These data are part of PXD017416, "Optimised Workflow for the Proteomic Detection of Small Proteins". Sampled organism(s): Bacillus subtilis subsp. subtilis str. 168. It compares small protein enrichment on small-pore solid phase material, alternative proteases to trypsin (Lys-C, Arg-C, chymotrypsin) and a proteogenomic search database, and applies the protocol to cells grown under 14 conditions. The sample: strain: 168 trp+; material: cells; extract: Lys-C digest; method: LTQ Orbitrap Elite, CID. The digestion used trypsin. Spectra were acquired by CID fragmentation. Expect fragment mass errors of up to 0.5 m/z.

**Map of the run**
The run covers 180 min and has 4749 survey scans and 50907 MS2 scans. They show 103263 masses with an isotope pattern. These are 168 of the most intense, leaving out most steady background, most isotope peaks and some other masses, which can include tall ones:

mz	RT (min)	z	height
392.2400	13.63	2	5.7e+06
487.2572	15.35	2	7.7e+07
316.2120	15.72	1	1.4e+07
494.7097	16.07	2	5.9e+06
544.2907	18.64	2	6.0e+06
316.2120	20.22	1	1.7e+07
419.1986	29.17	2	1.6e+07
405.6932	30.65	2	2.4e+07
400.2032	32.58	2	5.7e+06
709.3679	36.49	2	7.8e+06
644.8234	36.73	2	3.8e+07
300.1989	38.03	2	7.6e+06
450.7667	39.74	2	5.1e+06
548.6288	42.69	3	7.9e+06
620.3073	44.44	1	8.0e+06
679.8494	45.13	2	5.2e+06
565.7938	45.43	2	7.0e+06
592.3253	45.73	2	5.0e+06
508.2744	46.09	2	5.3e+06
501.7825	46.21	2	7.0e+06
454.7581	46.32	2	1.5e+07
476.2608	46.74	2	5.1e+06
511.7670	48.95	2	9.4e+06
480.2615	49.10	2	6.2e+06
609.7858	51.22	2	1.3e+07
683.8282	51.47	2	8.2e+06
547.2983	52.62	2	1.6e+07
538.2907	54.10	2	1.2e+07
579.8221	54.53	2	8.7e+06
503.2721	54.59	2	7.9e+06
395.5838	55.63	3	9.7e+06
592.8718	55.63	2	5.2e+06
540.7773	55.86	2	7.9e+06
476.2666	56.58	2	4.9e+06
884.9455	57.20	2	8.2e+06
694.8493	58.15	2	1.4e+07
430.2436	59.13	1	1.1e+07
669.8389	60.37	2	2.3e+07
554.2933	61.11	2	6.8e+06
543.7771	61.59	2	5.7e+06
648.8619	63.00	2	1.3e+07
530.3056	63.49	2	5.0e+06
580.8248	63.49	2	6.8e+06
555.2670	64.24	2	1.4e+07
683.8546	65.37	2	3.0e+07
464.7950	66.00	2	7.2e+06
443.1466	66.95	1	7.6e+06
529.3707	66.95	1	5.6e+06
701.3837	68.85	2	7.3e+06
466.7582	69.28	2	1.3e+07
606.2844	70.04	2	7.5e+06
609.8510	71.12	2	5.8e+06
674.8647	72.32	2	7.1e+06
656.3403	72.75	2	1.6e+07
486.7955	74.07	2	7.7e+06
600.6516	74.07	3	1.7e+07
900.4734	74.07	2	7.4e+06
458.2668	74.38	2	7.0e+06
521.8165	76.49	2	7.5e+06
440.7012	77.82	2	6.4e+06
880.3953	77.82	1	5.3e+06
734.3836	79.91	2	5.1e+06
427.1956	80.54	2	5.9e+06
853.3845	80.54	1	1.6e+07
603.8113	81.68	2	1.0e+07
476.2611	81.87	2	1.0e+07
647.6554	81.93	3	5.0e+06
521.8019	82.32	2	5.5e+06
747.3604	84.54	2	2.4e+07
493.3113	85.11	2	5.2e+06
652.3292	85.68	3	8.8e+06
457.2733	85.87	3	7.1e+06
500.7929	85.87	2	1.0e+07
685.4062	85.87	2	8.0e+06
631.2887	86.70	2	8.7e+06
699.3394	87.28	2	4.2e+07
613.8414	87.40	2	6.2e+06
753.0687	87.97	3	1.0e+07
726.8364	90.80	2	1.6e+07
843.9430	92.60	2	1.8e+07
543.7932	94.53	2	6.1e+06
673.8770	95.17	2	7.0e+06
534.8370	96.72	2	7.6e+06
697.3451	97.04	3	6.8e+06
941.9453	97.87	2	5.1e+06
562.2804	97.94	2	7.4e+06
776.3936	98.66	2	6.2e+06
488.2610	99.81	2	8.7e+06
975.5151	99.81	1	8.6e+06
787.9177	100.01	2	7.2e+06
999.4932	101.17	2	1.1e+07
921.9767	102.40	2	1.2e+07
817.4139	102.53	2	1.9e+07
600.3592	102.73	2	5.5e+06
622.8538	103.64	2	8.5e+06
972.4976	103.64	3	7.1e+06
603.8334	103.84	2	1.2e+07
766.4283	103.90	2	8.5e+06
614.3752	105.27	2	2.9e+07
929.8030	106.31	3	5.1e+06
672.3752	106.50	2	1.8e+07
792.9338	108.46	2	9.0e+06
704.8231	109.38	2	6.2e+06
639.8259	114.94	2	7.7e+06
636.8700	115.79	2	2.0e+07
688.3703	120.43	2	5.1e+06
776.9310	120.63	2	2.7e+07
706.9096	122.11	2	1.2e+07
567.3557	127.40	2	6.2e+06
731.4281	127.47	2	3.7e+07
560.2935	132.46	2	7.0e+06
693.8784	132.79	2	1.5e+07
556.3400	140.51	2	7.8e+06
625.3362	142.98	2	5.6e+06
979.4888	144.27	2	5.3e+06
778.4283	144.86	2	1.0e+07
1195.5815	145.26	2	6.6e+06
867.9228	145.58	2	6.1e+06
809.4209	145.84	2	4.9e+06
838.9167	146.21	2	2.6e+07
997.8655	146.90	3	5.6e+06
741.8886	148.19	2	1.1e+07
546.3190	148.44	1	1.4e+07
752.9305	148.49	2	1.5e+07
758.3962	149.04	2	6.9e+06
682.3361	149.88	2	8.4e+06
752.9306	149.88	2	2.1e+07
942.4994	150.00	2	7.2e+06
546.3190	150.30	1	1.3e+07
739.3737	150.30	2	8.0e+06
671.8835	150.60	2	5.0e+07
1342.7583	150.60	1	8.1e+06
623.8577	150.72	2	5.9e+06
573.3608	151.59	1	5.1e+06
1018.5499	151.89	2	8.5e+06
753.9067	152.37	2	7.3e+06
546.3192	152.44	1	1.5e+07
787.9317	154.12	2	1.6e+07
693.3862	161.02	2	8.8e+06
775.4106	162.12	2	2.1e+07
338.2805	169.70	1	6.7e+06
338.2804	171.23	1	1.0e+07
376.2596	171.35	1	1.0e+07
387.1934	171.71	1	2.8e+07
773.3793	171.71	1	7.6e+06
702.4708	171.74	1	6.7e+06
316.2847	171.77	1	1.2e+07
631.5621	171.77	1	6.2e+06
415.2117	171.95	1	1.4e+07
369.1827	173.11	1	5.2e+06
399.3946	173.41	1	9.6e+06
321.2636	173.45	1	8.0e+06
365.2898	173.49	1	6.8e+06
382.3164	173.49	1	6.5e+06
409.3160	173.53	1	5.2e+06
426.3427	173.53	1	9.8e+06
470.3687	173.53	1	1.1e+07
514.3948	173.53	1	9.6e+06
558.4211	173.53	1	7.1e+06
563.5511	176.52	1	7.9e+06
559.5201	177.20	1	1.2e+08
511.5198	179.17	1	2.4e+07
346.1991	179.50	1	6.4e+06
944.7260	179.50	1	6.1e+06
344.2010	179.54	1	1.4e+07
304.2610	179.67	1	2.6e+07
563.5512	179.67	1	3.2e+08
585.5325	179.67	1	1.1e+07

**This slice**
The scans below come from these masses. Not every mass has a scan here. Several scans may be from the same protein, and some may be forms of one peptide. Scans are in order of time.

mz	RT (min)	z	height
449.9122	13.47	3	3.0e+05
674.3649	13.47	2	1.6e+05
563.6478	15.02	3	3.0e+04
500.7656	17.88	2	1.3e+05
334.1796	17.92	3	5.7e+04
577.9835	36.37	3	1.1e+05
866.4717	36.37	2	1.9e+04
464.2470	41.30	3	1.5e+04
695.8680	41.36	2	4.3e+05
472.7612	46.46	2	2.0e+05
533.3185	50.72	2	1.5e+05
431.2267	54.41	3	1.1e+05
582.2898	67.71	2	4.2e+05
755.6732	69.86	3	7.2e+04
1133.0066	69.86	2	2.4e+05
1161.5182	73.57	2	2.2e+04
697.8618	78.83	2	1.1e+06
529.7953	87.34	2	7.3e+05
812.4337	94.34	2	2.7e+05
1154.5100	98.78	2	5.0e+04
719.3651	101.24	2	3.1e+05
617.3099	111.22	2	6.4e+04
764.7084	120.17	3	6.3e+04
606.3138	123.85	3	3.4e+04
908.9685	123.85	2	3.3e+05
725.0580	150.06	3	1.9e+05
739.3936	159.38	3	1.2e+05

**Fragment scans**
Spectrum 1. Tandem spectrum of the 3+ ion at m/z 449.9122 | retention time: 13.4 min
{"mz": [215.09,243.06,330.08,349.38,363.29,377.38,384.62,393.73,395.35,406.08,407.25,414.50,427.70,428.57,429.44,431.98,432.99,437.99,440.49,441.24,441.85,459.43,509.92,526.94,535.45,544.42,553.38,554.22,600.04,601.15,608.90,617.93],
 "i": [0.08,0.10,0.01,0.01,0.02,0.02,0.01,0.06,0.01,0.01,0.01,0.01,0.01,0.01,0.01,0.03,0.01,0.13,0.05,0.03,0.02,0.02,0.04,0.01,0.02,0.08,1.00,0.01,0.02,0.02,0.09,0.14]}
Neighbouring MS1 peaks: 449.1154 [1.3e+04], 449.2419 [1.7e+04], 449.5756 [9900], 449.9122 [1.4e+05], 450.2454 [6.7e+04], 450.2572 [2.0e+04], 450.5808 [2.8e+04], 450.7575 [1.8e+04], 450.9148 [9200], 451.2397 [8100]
Annotated peaks: 509.92: y10++, 553.38: y11++ +S, 617.93: y12++ +E, 243.06: b2+ +LE, 544.42: y11-H2O++, 608.90: y12-H2O++, 215.09: a2+
Suggested sequence: LESTQTAVRGSAK 0.99
Protein: Cell wall-associated protease (wprA, P54423)

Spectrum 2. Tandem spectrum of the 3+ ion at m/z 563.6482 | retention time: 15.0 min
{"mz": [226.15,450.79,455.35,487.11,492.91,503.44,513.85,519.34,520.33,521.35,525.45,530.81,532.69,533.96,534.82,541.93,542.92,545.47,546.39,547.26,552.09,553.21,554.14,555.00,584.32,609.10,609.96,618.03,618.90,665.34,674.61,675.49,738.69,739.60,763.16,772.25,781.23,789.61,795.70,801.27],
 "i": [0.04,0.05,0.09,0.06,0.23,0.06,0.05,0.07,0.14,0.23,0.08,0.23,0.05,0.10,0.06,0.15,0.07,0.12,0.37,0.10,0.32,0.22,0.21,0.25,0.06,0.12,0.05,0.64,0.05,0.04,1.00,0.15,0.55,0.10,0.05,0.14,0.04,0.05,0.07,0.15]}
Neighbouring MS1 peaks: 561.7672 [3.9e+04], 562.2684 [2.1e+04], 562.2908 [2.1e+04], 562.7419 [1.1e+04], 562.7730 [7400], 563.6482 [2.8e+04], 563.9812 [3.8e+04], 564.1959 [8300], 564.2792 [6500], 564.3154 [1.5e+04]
Annotated peaks: 789.61: y8+, 618.03: y12++, 674.61: y13++ +L, 738.69: y14++ +K, 795.70: y15++ +N, 530.81: y15+++, 455.35: b4+, 584.32: b5+ +E, 665.34: y13-H2O++, 772.25: b15++ or b7+
Suggested sequence: VNKLESTQTAVRGSAK 0.90
Protein: Cell wall-associated protease (wprA, P54423)

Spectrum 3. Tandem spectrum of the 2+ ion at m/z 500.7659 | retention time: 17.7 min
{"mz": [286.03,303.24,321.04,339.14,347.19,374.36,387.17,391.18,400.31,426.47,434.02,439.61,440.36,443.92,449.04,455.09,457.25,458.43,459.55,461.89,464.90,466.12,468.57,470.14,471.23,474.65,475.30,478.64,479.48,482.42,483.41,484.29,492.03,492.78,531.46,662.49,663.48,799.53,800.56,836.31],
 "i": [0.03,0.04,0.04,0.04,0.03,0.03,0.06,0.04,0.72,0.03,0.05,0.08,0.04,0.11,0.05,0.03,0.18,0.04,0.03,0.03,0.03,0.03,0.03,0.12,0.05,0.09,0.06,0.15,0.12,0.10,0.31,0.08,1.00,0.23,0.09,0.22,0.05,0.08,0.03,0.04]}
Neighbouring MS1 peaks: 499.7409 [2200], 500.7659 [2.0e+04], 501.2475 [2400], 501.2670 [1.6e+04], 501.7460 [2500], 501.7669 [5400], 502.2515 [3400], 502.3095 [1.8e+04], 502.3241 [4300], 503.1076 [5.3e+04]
Annotated peaks: 347.19: y3+ +TVK, 531.46: y5+ +AL, 662.49: y6+ +M, 799.53: y7+ +H, 400.31: y7++, 443.92: y8++ +S, 339.14: b3+ +NSH, 470.14: b4+ +M, 492.03: p-H2O++, 471.23: b4+ 13C, 663.48: y6+ 13C, 800.56: y7+ 13C
Suggested sequence: NSHMALTVK 0.99
Protein: Cell wall-associated protease (wprA, P54423)

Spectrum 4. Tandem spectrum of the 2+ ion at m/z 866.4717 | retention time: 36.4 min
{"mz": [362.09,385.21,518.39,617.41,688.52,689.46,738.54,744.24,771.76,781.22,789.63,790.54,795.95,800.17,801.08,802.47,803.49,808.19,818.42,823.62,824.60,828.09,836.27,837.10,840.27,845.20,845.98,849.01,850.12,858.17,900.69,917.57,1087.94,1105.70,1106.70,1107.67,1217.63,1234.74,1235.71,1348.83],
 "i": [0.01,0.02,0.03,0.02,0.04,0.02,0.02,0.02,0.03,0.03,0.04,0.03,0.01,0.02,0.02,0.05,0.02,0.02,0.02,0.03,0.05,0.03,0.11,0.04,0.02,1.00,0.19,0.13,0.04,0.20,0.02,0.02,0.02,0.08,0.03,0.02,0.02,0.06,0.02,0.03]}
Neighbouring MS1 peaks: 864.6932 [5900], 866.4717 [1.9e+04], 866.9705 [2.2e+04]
Annotated peaks: 518.39: y5+, 617.41: y6+ +V, 688.52: y7+ +A, 789.63: y8+ +T, 917.57: y9+ +Q, 1105.70: y11+ +ST, 1234.74: y12+ +E, 738.54: y14++ +KL, 689.46: y7+ 13C, 1106.70: y11+ 13C, 1235.71: y12+ 13C
Suggested sequence: (carb)-VNKLESTQTAVRGSAK 0.90
Protein: Cell wall-associated protease (wprA, P54423)

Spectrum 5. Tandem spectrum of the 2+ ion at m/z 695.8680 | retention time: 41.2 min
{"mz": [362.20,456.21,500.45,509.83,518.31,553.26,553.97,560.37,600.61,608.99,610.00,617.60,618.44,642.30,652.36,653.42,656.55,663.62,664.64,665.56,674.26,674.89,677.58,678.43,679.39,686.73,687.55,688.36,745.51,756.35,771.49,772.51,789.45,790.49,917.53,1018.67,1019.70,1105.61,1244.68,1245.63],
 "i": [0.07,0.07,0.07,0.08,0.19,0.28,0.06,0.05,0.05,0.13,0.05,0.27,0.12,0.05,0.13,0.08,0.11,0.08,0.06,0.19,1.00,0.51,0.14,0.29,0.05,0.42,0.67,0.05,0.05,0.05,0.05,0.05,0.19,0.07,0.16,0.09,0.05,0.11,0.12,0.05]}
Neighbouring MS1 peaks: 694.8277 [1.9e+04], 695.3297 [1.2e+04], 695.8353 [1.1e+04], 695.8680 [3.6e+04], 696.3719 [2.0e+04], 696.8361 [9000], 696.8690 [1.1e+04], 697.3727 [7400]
Compared with scan 4, the neutral mass is about 341.21 Da lighter. Recurring here: that scan's y5+, y8+, y9+ and y11+.
Annotated peaks: 362.20: y4+, 518.31: y5+ +R, 789.45: y8+ +TAV, 917.53: y9+ +Q, 1018.67: y10+ +T, 509.83: y10++, 1105.61: y11+ +S, 553.26: y11++, 1244.68: b12+, 500.45: y5-H2O+, 771.49: y8-H2O+, 772.51: y8-NH3+, 608.99: y12-H2O++, 456.21: b4-H2O+, 756.35: b7-H2O+, 686.73: p-H2O++, 790.49: y8+ 13C, 1019.70: y10+ 13C, 1245.63: b12+ 13C
Suggested sequence: (carb)-LESTQTAVRGSAK 0.85
Protein: Cell wall-associated protease (wprA, P54423)

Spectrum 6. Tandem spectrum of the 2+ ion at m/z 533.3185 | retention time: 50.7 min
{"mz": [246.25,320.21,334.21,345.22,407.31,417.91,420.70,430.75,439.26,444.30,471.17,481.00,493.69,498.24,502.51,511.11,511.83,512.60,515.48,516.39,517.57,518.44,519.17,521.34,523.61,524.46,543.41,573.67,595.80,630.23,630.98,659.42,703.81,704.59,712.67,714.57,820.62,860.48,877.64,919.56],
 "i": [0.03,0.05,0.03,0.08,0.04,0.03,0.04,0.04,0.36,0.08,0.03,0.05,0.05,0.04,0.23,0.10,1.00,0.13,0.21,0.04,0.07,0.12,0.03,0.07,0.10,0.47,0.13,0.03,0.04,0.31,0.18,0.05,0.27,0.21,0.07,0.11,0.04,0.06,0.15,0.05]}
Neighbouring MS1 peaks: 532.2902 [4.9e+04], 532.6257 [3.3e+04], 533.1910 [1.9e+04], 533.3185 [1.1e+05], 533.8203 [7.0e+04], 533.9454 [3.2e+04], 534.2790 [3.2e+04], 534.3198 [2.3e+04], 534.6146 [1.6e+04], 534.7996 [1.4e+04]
Annotated peaks: 246.25: y2+ +VK, 345.22: y3+ +V, 444.30: y4+ +V, 543.41: y5+ +V, 714.57: y6+ +K(carb), 877.64: y7+ +Y, 439.26: y7++, 820.62: b7+, 919.56: b8+ +V, 860.48: y7-NH3+, 334.21: b3-H2O+, 524.46: p-H2O++
Suggested sequence: TSYK(carb)VVVVK 0.90
Protein: Cell wall-associated protease (wprA, P54423)

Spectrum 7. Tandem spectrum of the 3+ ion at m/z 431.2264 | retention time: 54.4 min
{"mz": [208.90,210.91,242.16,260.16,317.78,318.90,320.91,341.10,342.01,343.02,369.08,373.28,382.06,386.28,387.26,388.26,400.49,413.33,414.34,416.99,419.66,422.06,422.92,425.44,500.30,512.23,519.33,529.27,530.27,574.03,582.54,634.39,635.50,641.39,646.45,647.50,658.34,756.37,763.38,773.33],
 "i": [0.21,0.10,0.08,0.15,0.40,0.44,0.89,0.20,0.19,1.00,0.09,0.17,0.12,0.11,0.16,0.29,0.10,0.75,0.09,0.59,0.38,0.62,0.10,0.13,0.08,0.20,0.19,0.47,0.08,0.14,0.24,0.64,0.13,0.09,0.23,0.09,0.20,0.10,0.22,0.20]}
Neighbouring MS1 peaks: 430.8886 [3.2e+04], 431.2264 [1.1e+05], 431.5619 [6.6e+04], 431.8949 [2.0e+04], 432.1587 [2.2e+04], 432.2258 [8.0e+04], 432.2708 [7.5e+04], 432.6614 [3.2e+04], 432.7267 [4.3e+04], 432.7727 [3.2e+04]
Annotated peaks: 388.26: y3+ +LKK, 519.33: y4+ +M, 260.16: y4++, 634.39: y5+ +D, 317.78: y5++, 763.38: y6+ +E, 529.27: b4+, 658.34: b5+ +E, 773.33: b6+ +D, 387.26: b6++, 512.23: b4-NH3+, 500.30: b8-H2O++, 425.44: p-H2O+++, 530.27: b4+ 13C, 635.50: y5+ 13C
Suggested sequence: (carb)-RTEVEDMLKK 0.30
Protein: Cell wall-associated protease (wprA, P54423), if the peptide is right

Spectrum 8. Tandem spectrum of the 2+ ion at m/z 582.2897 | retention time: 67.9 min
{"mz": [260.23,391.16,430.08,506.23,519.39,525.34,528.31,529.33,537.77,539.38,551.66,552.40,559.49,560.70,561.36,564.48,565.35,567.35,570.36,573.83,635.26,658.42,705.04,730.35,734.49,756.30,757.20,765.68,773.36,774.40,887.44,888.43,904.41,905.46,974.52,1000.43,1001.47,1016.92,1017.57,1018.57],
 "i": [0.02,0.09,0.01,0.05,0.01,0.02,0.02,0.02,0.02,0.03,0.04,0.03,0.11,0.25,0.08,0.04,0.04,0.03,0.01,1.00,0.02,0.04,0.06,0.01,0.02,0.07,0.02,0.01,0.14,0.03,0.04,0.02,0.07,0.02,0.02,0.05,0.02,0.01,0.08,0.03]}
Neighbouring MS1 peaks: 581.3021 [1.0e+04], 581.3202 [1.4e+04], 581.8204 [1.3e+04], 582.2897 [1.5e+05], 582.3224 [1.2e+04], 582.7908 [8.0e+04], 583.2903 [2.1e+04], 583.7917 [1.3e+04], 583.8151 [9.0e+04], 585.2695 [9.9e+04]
Annotated peaks: 260.23: y2+ +LK, 391.16: y3+ +M, 506.23: y4+ +D, 635.26: y5+ +E, 658.42: b5+, 773.36: b6+ +D, 904.41: b7+ +M, 1017.57: b8+ +L, 756.30: b6-NH3+, 887.44: b7-NH3+, 1000.43: b8-NH3+, 757.20: b6-NH3+ 13C, 774.40: b6+ 13C, 888.43: b7-NH3+ 13C, 905.46: b7+ 13C, 1001.47: b8-NH3+ 13C, 1018.57: b8+ 13C
Suggested sequence: (carb)-RTEVEDMLK 0.75
Protein: Cell wall-associated protease (wprA, P54423), if the peptide is right

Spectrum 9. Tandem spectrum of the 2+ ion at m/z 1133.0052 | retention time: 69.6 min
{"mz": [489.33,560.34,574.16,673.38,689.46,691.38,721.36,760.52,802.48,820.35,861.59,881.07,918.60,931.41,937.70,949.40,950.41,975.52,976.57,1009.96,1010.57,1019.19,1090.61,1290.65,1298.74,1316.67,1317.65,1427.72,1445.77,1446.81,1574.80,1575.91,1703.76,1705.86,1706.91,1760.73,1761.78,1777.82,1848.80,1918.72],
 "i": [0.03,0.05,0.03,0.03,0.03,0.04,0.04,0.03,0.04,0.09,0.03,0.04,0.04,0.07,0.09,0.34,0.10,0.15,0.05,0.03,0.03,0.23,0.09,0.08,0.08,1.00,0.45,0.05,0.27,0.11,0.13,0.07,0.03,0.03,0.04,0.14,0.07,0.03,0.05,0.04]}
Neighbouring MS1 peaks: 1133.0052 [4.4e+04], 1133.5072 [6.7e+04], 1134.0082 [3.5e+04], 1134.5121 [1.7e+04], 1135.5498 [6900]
Annotated peaks: 489.33: y5+, 560.34: y6+ +A, 689.46: y7+ +E, 760.52: y8+ +A, 861.59: y9+ +T, 918.60: y10+ +G, 975.52: y11+ +G, 1090.61: y12+ +D, 1316.67: y14+ +PE, 1445.77: y15+ +E, 1574.80: y16+ +E, 1703.76: y17+ +E, 1760.73: y18+ +G, 881.07: y18++, 937.70: y19++ +L, 1019.19: y20++ +Y, 691.38: b6+, 820.35: b7+ +E, 949.40: b8+ +E, 1290.65: b11+ +PED, 1705.86: b16+, 1918.72: b19+ +AAA, 1298.74: y14-H2O+, 1427.72: y15-H2O+, 1009.96: y20-H2O++, 673.38: b6-H2O+, 802.48: b7-H2O+, 931.41: b8-H2O+, 950.41: b8+ 13C, 976.57: y11+ 13C, 1317.65: y14+ 13C, 1446.81: y15+ 13C, 1575.91: y16+ 13C, 1706.91: b16+ 13C, 1761.78: y18+ 13C
Suggested sequence: VEYLGEEEPEDGGTAEAAAEAK 0.99
Protein: Cell wall-associated protease (wprA, P54423)

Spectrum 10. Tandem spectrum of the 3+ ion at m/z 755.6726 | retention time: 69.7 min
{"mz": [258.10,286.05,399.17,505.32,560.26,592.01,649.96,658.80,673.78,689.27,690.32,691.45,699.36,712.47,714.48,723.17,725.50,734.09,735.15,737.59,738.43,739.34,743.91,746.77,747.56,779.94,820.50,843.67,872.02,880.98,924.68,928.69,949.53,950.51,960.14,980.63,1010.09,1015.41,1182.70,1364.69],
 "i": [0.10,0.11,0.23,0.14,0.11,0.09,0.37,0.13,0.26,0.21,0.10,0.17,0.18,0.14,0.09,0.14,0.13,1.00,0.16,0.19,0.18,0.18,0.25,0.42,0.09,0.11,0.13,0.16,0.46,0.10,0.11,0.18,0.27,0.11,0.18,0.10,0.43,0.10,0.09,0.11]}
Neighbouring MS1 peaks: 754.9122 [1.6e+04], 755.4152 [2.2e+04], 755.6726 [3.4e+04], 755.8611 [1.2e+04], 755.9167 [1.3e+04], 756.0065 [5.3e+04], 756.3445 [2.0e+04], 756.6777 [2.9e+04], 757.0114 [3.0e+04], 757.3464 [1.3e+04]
The same neutral mass as scan 9, at another charge and at about the same time. The peaks in common include that scan's b6+, b7+, b8+, y6+ and y18++.
Annotated peaks: 560.26: y6+, 658.80: y14++, 880.98: y18++, 505.32: b4+, 691.45: b6+ +GE, 820.50: b7+ +E, 949.53: b8+ +E, 924.68: b18++, 960.14: b19++ +A, 649.96: y14-H2O++, 714.48: y15-H2O++, 872.02: y18-H2O++, 928.69: y19-H2O++, 1010.09: y20-H2O++, 950.51: b8+ 13C
Suggested sequence: VEYLGEEEPEDGGTAEAAAEAK 0.90
Protein: Cell wall-associated protease (wprA, P54423)

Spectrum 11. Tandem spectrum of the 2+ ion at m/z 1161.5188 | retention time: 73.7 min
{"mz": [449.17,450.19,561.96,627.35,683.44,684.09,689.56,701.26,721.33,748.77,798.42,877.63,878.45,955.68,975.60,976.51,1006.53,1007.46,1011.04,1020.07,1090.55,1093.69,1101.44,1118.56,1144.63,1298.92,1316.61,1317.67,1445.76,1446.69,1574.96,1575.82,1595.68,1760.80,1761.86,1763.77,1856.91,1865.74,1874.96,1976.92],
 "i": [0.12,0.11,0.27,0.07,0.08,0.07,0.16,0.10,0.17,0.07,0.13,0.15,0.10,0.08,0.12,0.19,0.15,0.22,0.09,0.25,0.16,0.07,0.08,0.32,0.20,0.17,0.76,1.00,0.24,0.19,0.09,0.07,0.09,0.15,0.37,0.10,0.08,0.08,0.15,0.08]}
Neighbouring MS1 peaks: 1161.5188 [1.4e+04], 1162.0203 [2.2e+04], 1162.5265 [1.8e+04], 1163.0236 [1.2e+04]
Annotated peaks: 689.56: y7+, 975.60: y11+, 1090.55: y12+ +D, 1316.61: y14+ +PE, 1445.76: y15+ +E, 1574.96: y16+ +E, 1760.80: y18+ +GE, 449.17: b3+ +(cam)-VEY, 877.63: b7+, 1006.53: b8+ +E, 1856.91: y19-NH3+, 878.45: b7+ 13C, 1446.69: y15+ 13C, 1575.82: y16+ 13C
Suggested sequence: (cam)-VEYLGEEEPEDGGTAEAAAEAK 0.40
Protein: Cell wall-associated protease (wprA, P54423), if the peptide is right

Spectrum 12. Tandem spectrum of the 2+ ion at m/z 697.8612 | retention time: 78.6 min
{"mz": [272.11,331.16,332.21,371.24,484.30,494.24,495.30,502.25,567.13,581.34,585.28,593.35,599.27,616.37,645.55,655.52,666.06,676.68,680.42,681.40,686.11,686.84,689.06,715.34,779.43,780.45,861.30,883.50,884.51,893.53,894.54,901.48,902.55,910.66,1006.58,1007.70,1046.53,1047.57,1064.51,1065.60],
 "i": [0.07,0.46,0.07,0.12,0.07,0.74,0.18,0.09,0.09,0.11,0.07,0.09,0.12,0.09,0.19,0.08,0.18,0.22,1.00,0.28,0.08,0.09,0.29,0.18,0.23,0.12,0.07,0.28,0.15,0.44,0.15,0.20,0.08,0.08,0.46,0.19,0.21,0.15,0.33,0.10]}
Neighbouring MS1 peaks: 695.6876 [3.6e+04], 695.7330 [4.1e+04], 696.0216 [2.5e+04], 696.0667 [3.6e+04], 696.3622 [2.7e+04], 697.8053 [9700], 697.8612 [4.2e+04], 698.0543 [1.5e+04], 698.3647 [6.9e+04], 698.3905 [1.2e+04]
Annotated peaks: 331.16: y3+ +PSK, 494.24: y4+ +Y, 593.35: y5+ +V, 680.42: y6+ +S, 779.43: y7+ +V, 893.53: y8+ +N, 1006.58: y9+ +L, 502.25: b5+, 616.37: b6+ +N, 715.34: b7+ +V, 901.48: b9+ +SV, 1064.51: b10+ +Y, 272.11: b3-H2O+, 371.24: b4-H2O+, 484.30: b5-H2O+, 599.27: b6-NH3+, 883.50: b9-H2O+, 1046.53: b10-H2O+, 689.06: p-H2O++, 495.30: y4+ 13C, 681.40: y6+ 13C, 780.45: y7+ 13C, 884.51: b9-H2O+ 13C, 894.54: y8+ 13C, 902.55: b9+ 13C, 1007.70: y9+ 13C, 1047.57: b10-H2O+ 13C, 1065.60: b10+ 13C
Suggested sequence: SDSVLNVSVYPSK 0.99
Protein: Cell wall-associated protease (wprA, P54423)

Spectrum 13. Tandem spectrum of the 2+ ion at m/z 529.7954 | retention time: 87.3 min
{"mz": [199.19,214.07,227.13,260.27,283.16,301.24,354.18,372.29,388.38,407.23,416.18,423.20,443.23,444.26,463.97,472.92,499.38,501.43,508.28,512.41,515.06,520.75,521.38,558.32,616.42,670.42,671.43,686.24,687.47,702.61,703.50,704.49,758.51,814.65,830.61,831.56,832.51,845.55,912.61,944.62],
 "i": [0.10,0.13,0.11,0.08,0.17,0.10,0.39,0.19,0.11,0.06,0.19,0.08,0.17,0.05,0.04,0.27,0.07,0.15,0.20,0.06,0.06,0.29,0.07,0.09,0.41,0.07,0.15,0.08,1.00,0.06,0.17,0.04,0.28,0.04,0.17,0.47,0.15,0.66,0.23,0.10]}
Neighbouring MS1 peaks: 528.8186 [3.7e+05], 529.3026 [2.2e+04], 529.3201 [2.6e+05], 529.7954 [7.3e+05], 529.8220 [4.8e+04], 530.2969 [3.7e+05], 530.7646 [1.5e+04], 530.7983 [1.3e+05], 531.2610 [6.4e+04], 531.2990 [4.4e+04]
Annotated peaks: 260.27: y2+ +LK, 388.38: y3+ +Q, 501.43: y4+ +L, 616.42: y5+ +D, 687.47: y6+ +A, 758.51: y7+ +A, 845.55: y8+ +S, 944.62: y9+ +V, 472.92: y9++, 214.07: b2+ +(carb)-AV, 301.24: b3+ +S, 372.29: b4+ +A, 443.23: b5+ +A, 558.32: b6+ +D, 671.43: b7+ +L, 912.61: b9+ +QL, 670.42: y6-NH3+, 463.97: y9-H2O++, 283.16: b3-H2O+, 354.18: b4-H2O+, 520.75: p-H2O++, 444.26: b5+ 13C
Suggested sequence: (carb)-AVSAADLQLK 0.65; or (carb)-AVSAADIQLK 0.20
Protein: Cell wall-associated protease (wprA, P54423)

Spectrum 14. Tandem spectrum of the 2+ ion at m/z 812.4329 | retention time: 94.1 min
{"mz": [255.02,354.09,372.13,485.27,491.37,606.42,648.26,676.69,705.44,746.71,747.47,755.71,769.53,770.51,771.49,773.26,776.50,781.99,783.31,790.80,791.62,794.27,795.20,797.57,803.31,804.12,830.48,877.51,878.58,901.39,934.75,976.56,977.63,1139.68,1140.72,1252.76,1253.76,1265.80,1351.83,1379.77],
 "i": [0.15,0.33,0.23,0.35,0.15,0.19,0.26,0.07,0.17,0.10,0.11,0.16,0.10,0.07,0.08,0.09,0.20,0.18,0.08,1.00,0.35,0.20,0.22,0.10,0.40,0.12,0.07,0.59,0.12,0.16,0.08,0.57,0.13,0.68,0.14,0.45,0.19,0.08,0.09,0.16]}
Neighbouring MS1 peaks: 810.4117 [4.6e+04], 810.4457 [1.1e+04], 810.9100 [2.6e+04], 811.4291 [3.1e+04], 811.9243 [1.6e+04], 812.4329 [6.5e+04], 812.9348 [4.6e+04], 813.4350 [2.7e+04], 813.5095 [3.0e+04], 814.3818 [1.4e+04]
Annotated peaks: 491.37: y4+, 606.42: y5+ +D, 705.44: y6+ +V, 776.50: y7+ +A, 877.51: y8+ +T, 976.56: y9+ +V, 1139.68: y10+ +Y, 1252.76: y11+ +L, 1351.83: y12+ +V, 676.69: y12++, 755.71: y14++ +GT, 372.13: b4+, 485.27: b5+ +L, 648.26: b6+ +Y, 747.47: b7+ +V, 746.71: y14-H2O++, 255.02: b3-H2O+, 354.09: b4-H2O+, 830.48: b8-H2O+, 803.31: p-H2O++, 878.58: y8+ 13C, 977.63: y9+ 13C, 1140.72: y10+ 13C, 1253.76: y11+ 13C
Suggested sequence: (carb)-AGTVLYVTAVDTDKK 0.85
Protein: Cell wall-associated protease (wprA, P54423)

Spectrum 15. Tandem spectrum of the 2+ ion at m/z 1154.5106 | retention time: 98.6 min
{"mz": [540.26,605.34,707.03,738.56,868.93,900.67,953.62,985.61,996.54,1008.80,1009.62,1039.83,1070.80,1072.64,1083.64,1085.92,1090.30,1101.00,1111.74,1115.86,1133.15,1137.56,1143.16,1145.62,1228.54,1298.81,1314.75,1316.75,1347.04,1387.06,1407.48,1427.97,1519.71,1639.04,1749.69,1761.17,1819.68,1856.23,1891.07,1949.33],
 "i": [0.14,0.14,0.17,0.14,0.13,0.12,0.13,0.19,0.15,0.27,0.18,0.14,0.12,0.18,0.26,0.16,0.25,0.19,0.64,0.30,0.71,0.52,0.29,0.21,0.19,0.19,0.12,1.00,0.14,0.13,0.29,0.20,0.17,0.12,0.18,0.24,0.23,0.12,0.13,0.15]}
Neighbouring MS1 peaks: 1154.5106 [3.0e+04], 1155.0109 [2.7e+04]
Annotated peaks: 1090.30: y12+, 1316.75: y14+ +PE, 1083.64: y21++, 605.34: b5+, 1819.68: b17+, 1891.07: b18+ +A, 1145.62: p-H2O++
Suggested sequence: (carb)-VEYLGEEEPEDGGTAEAAAEAK 0.40
Protein: Cell wall-associated protease (wprA, P54423), if the peptide is right

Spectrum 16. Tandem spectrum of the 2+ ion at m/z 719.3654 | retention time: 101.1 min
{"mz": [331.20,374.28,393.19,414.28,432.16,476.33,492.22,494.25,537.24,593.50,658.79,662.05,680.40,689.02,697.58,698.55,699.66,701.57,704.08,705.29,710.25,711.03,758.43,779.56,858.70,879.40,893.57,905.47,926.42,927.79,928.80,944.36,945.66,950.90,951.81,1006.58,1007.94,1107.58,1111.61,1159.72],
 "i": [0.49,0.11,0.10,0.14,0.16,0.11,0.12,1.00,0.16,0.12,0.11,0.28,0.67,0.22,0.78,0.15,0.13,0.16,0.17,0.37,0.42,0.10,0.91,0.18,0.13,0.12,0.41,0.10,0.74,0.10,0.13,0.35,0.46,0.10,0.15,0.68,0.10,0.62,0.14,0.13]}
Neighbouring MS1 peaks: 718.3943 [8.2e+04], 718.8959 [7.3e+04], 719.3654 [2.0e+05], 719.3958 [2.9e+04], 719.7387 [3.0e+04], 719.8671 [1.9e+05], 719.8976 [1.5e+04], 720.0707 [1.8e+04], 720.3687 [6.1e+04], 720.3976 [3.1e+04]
Relative to scan 12, the neutral mass is about 43.01 Da heavier. Recurring here: scan 12's y3+, y4+, y5+, y6+, y7+, y8+ and y9+. Shifted by that mass: scan 12's b7+ to 758.43, b9+ to 944.36, b10+ to 1107.58.
Annotated peaks: 331.20: y3+ +PSK, 494.25: y4+ +Y, 593.50: y5+ +V, 680.40: y6+ +S, 779.56: y7+ +V, 893.57: y8+ +N, 1006.58: y9+ +L, 432.16: b4+, 758.43: b7+ +LNV, 944.36: b9+ +SV, 1107.58: b10+ +Y, 476.33: y4-H2O+, 414.28: b4-H2O+, 926.42: b9-H2O+, 710.25: p-H2O++
Suggested sequence: (carb)-SDSVLNVSVYPSK 0.85
Protein: Cell wall-associated protease (wprA, P54423)

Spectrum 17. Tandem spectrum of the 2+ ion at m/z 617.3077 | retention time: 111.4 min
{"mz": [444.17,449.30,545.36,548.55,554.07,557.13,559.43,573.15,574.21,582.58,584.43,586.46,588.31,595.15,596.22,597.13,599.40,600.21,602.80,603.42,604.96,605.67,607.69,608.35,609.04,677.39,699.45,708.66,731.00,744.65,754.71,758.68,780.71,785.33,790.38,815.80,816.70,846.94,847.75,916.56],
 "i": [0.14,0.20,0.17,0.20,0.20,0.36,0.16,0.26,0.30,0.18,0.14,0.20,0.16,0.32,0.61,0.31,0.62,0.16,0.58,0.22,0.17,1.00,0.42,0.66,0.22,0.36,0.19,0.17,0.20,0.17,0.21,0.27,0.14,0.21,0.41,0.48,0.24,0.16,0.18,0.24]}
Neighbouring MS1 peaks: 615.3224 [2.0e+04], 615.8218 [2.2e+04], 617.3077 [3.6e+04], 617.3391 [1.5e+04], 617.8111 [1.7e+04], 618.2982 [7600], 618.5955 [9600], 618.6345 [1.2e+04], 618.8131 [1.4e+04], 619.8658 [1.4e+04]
Annotated peaks: 449.30: y4+, 677.39: y6+ +EV, 790.38: y7+ +I, 444.17: b4+, 785.33: b7+ +IEV, 916.56: b8+ +M, 608.35: p-H2O++
Suggested sequence: (carb)-EGTLIEVMNGK 0.65
Protein: Cell wall-associated protease (wprA, P54423), if the peptide is right

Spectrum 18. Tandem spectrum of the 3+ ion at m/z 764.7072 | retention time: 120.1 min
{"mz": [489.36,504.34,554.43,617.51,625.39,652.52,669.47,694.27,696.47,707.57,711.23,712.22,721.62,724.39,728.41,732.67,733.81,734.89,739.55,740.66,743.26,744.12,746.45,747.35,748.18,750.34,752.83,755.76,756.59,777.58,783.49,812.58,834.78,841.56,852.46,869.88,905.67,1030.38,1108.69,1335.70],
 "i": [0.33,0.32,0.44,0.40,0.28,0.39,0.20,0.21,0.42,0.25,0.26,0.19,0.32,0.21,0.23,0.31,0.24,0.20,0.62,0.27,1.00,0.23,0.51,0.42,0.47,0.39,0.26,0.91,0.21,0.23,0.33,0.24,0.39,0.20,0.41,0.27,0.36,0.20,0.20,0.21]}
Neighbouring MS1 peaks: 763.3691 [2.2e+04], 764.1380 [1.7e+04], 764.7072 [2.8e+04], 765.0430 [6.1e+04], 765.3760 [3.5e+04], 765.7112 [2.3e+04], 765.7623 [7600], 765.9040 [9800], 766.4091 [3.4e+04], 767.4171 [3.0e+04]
Annotated peaks: 489.36: y5+, 652.52: y6+ +Y, 739.55: y7+ +S, 852.46: y8+ +L, 755.76: y15++, 834.78: y17++ +AS, 869.88: y18++ +A, 905.67: y19++ +A, 554.43: b5+, 625.39: b6+ +A, 696.47: b7+ +A, 783.49: b8+ +S, 777.58: b16++, 1030.38: b21++, 1108.69: b12-H2O+, 740.66: y7+ 13C
Suggested sequence: (carb)-NVLIAAASGNDGENALSYPASSK 0.35
Protein: Cell wall-associated protease (wprA, P54423), if the peptide is right

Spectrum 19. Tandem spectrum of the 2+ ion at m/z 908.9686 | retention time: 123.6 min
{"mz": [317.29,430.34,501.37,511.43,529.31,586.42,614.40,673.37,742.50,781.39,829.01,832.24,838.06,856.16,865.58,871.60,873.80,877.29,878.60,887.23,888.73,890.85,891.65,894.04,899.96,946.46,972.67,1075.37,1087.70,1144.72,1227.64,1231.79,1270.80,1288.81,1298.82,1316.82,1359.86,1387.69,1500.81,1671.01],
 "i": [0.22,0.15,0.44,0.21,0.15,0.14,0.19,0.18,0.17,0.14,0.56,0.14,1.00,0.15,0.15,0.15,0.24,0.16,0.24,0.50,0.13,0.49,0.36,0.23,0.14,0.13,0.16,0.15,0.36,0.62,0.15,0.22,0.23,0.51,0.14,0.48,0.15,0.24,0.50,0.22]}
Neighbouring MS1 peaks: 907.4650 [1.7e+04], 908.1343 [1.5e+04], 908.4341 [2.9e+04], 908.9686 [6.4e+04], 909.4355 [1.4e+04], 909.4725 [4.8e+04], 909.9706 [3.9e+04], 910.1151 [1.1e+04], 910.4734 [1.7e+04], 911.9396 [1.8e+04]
Annotated peaks: 317.29: y3+ +GIK, 430.34: y4+ +L, 501.37: y5+ +A, 614.40: y6+ +I, 742.50: y7+ +Q, 871.60: y8+ +E, 972.67: y9+ +T, 1087.70: y10+ +D, 1144.72: y11+ +G, 1231.79: y12+ +S, 1288.81: y13+ +G, 1359.86: y14+ +A, 781.39: y16++ +DS, 838.06: y17++ +L, 529.31: b5+, 586.42: b6+ +G, 673.37: b7+ +S, 946.46: b10+ +GDT, 1316.82: b13+ +EQI, 1387.69: b14+ +A, 1500.81: b15+ +L, 1671.01: b17+ +GI, 1270.80: y13-H2O+, 829.01: y17-H2O++, 511.43: b5-H2O+, 1298.82: b13-H2O+, 899.96: p-H2O++
Suggested sequence: (carb)-VLDSAGSGDTEQIALGIK 0.90
Protein: Cell wall-associated protease (wprA, P54423)

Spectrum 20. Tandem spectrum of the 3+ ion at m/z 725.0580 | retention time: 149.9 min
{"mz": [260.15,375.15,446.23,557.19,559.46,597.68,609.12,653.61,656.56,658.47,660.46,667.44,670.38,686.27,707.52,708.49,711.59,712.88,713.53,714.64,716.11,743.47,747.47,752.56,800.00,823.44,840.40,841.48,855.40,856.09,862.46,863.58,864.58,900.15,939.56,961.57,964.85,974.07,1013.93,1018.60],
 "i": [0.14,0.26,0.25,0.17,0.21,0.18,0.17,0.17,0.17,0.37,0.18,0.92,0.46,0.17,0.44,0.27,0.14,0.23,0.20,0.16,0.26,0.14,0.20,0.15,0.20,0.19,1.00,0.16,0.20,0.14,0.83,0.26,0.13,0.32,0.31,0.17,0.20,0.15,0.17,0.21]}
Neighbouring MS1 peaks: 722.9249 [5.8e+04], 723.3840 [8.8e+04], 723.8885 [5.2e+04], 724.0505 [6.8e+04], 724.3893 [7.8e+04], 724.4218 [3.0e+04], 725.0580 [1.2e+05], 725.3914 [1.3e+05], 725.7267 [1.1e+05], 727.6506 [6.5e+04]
Annotated peaks: 260.15: y2+ +LK, 375.15: y3+ +D, 446.23: y4+ +A, 559.46: y5+ +L, 660.46: y6+ +T, 747.47: y7+ +S, 862.46: y8+ +D, 961.57: y9+ +V, 1018.60: y10+ +G, 667.44: y13++ +VDT, 752.56: y15++ +AV, 557.19: b5+, 670.38: b6+ +I, 840.40: b8+ +AV, 939.56: b9+ +V, 656.56: b13++, 900.15: b18++, 1013.93: b20++ +DL, 658.47: y13-H2O++, 743.47: y15-H2O++, 823.44: b8-NH3+, 841.48: b8+ 13C, 863.58: y8+ 13C
Suggested sequence: LNDTLIAVVDTGVDSTLADLK 0.99
Protein: Cell wall-associated protease (wprA, P54423)

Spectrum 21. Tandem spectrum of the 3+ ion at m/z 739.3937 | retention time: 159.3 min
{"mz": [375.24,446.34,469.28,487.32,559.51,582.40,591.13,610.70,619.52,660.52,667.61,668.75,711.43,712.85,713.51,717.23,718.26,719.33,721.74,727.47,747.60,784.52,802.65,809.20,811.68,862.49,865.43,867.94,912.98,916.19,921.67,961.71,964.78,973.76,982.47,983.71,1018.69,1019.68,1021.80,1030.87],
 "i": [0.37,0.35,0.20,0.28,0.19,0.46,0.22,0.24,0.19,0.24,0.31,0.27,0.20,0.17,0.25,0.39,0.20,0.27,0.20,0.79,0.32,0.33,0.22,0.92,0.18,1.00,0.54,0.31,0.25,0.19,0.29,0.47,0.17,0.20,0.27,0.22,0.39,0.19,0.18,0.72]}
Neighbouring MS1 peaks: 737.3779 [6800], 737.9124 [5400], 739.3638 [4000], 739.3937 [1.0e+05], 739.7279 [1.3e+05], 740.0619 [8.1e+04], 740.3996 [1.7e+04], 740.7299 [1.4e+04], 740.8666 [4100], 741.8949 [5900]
Against scan 20, this peptide measures about 43.01 Da heavier. The peaks in common include scan 20's y4+, y5+, y6+, y7+, y8+, y9+, y10+ and y13++. Moved by the same mass, divided by the ion's charge: scan 20's b6+ to 713.51, b18++ to 921.67.
Annotated peaks: 375.24: y3+ +DLK, 446.34: y4+ +A, 559.51: y5+ +L, 660.52: y6+ +T, 747.60: y7+ +S, 862.49: y8+ +D, 961.71: y9+ +V, 1018.69: y10+ +G, 667.61: y13++ +VDT, 717.23: y14++ +V, 809.20: y16++ +IA, 865.43: y17++ +L, 916.19: y18++ +T, 973.76: y19++ +D, 1030.87: y20++ +N, 487.32: b4+, 713.51: b6+ +LI, 784.52: b7+ +A, 921.67: b18++, 1021.80: y20-H2O++, 469.28: b4-H2O+, 582.40: b5-H2O+, 591.13: b11-H2O++, 619.52: b12-H2O++, 964.78: y19-H2O++ or b9-H2O+, 1019.68: y10+ 13C
Suggested sequence: (carb)-LNDTLIAVVDTGVDSTLADLK 0.75
Protein: Cell wall-associated protease (wprA, P54423), if the peptide is right

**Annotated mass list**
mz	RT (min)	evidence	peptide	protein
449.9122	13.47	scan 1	LESTQTAVRGSAK	wprA
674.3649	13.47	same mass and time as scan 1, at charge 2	LESTQTAVRGSAK	wprA
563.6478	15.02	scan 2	VNKLESTQTAVRGSAK	wprA
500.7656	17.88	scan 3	NSHMALTVK	wprA
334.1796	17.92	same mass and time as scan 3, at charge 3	NSHMALTVK	wprA
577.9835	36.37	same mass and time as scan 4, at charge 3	(carb)-VNKLESTQTAVRGSAK	wprA
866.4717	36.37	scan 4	(carb)-VNKLESTQTAVRGSAK	wprA
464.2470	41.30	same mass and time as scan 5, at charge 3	(carb)-LESTQTAVRGSAK	wprA
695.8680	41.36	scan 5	(carb)-LESTQTAVRGSAK	wprA
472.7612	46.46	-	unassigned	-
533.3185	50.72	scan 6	TSYK(carb)VVVVK	wprA
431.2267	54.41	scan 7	(carb)-RTEVEDMLKK (only a guess)	wprA, if the peptide is right
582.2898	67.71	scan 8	(carb)-RTEVEDMLK (uncertain)	wprA, if the peptide is right
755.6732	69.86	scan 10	VEYLGEEEPEDGGTAEAAAEAK	wprA
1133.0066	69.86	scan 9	VEYLGEEEPEDGGTAEAAAEAK	wprA
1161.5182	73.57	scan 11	(cam)-VEYLGEEEPEDGGTAEAAAEAK (only a guess)	wprA, if the peptide is right
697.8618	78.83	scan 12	SDSVLNVSVYPSK	wprA
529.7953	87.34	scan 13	(carb)-AVSAADLQLK (I or L uncertain)	wprA
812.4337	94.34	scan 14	(carb)-AGTVLYVTAVDTDKK	wprA
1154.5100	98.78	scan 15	(carb)-VEYLGEEEPEDGGTAEAAAEAK (only a guess)	wprA, if the peptide is right
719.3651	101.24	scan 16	(carb)-SDSVLNVSVYPSK	wprA
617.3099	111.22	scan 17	(carb)-EGTLIEVMNGK (uncertain)	wprA, if the peptide is right
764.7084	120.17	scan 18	(carb)-NVLIAAASGNDGENALSYPASSK (only a guess)	wprA, if the peptide is right
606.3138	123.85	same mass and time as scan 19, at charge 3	(carb)-VLDSAGSGDTEQIALGIK	wprA
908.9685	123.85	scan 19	(carb)-VLDSAGSGDTEQIALGIK	wprA
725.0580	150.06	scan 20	LNDTLIAVVDTGVDSTLADLK	wprA
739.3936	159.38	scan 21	(carb)-LNDTLIAVVDTGVDSTLADLK (uncertain)	wprA, if the peptide is right

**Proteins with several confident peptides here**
- Scans 1, 2, 3, 4, 5, 6, 9, 10, 12, 13, 14, 16, 19 and 20: 10 peptides of Cell wall-associated protease (wprA, P54423). These scans cover residues 72-93, 131-152, 453-473, 529-546, 728-753, 802-810 and 869-883 of its 894 residues. Scans 7, 8, 11, 15, 17, 18 and 21 may belong here too.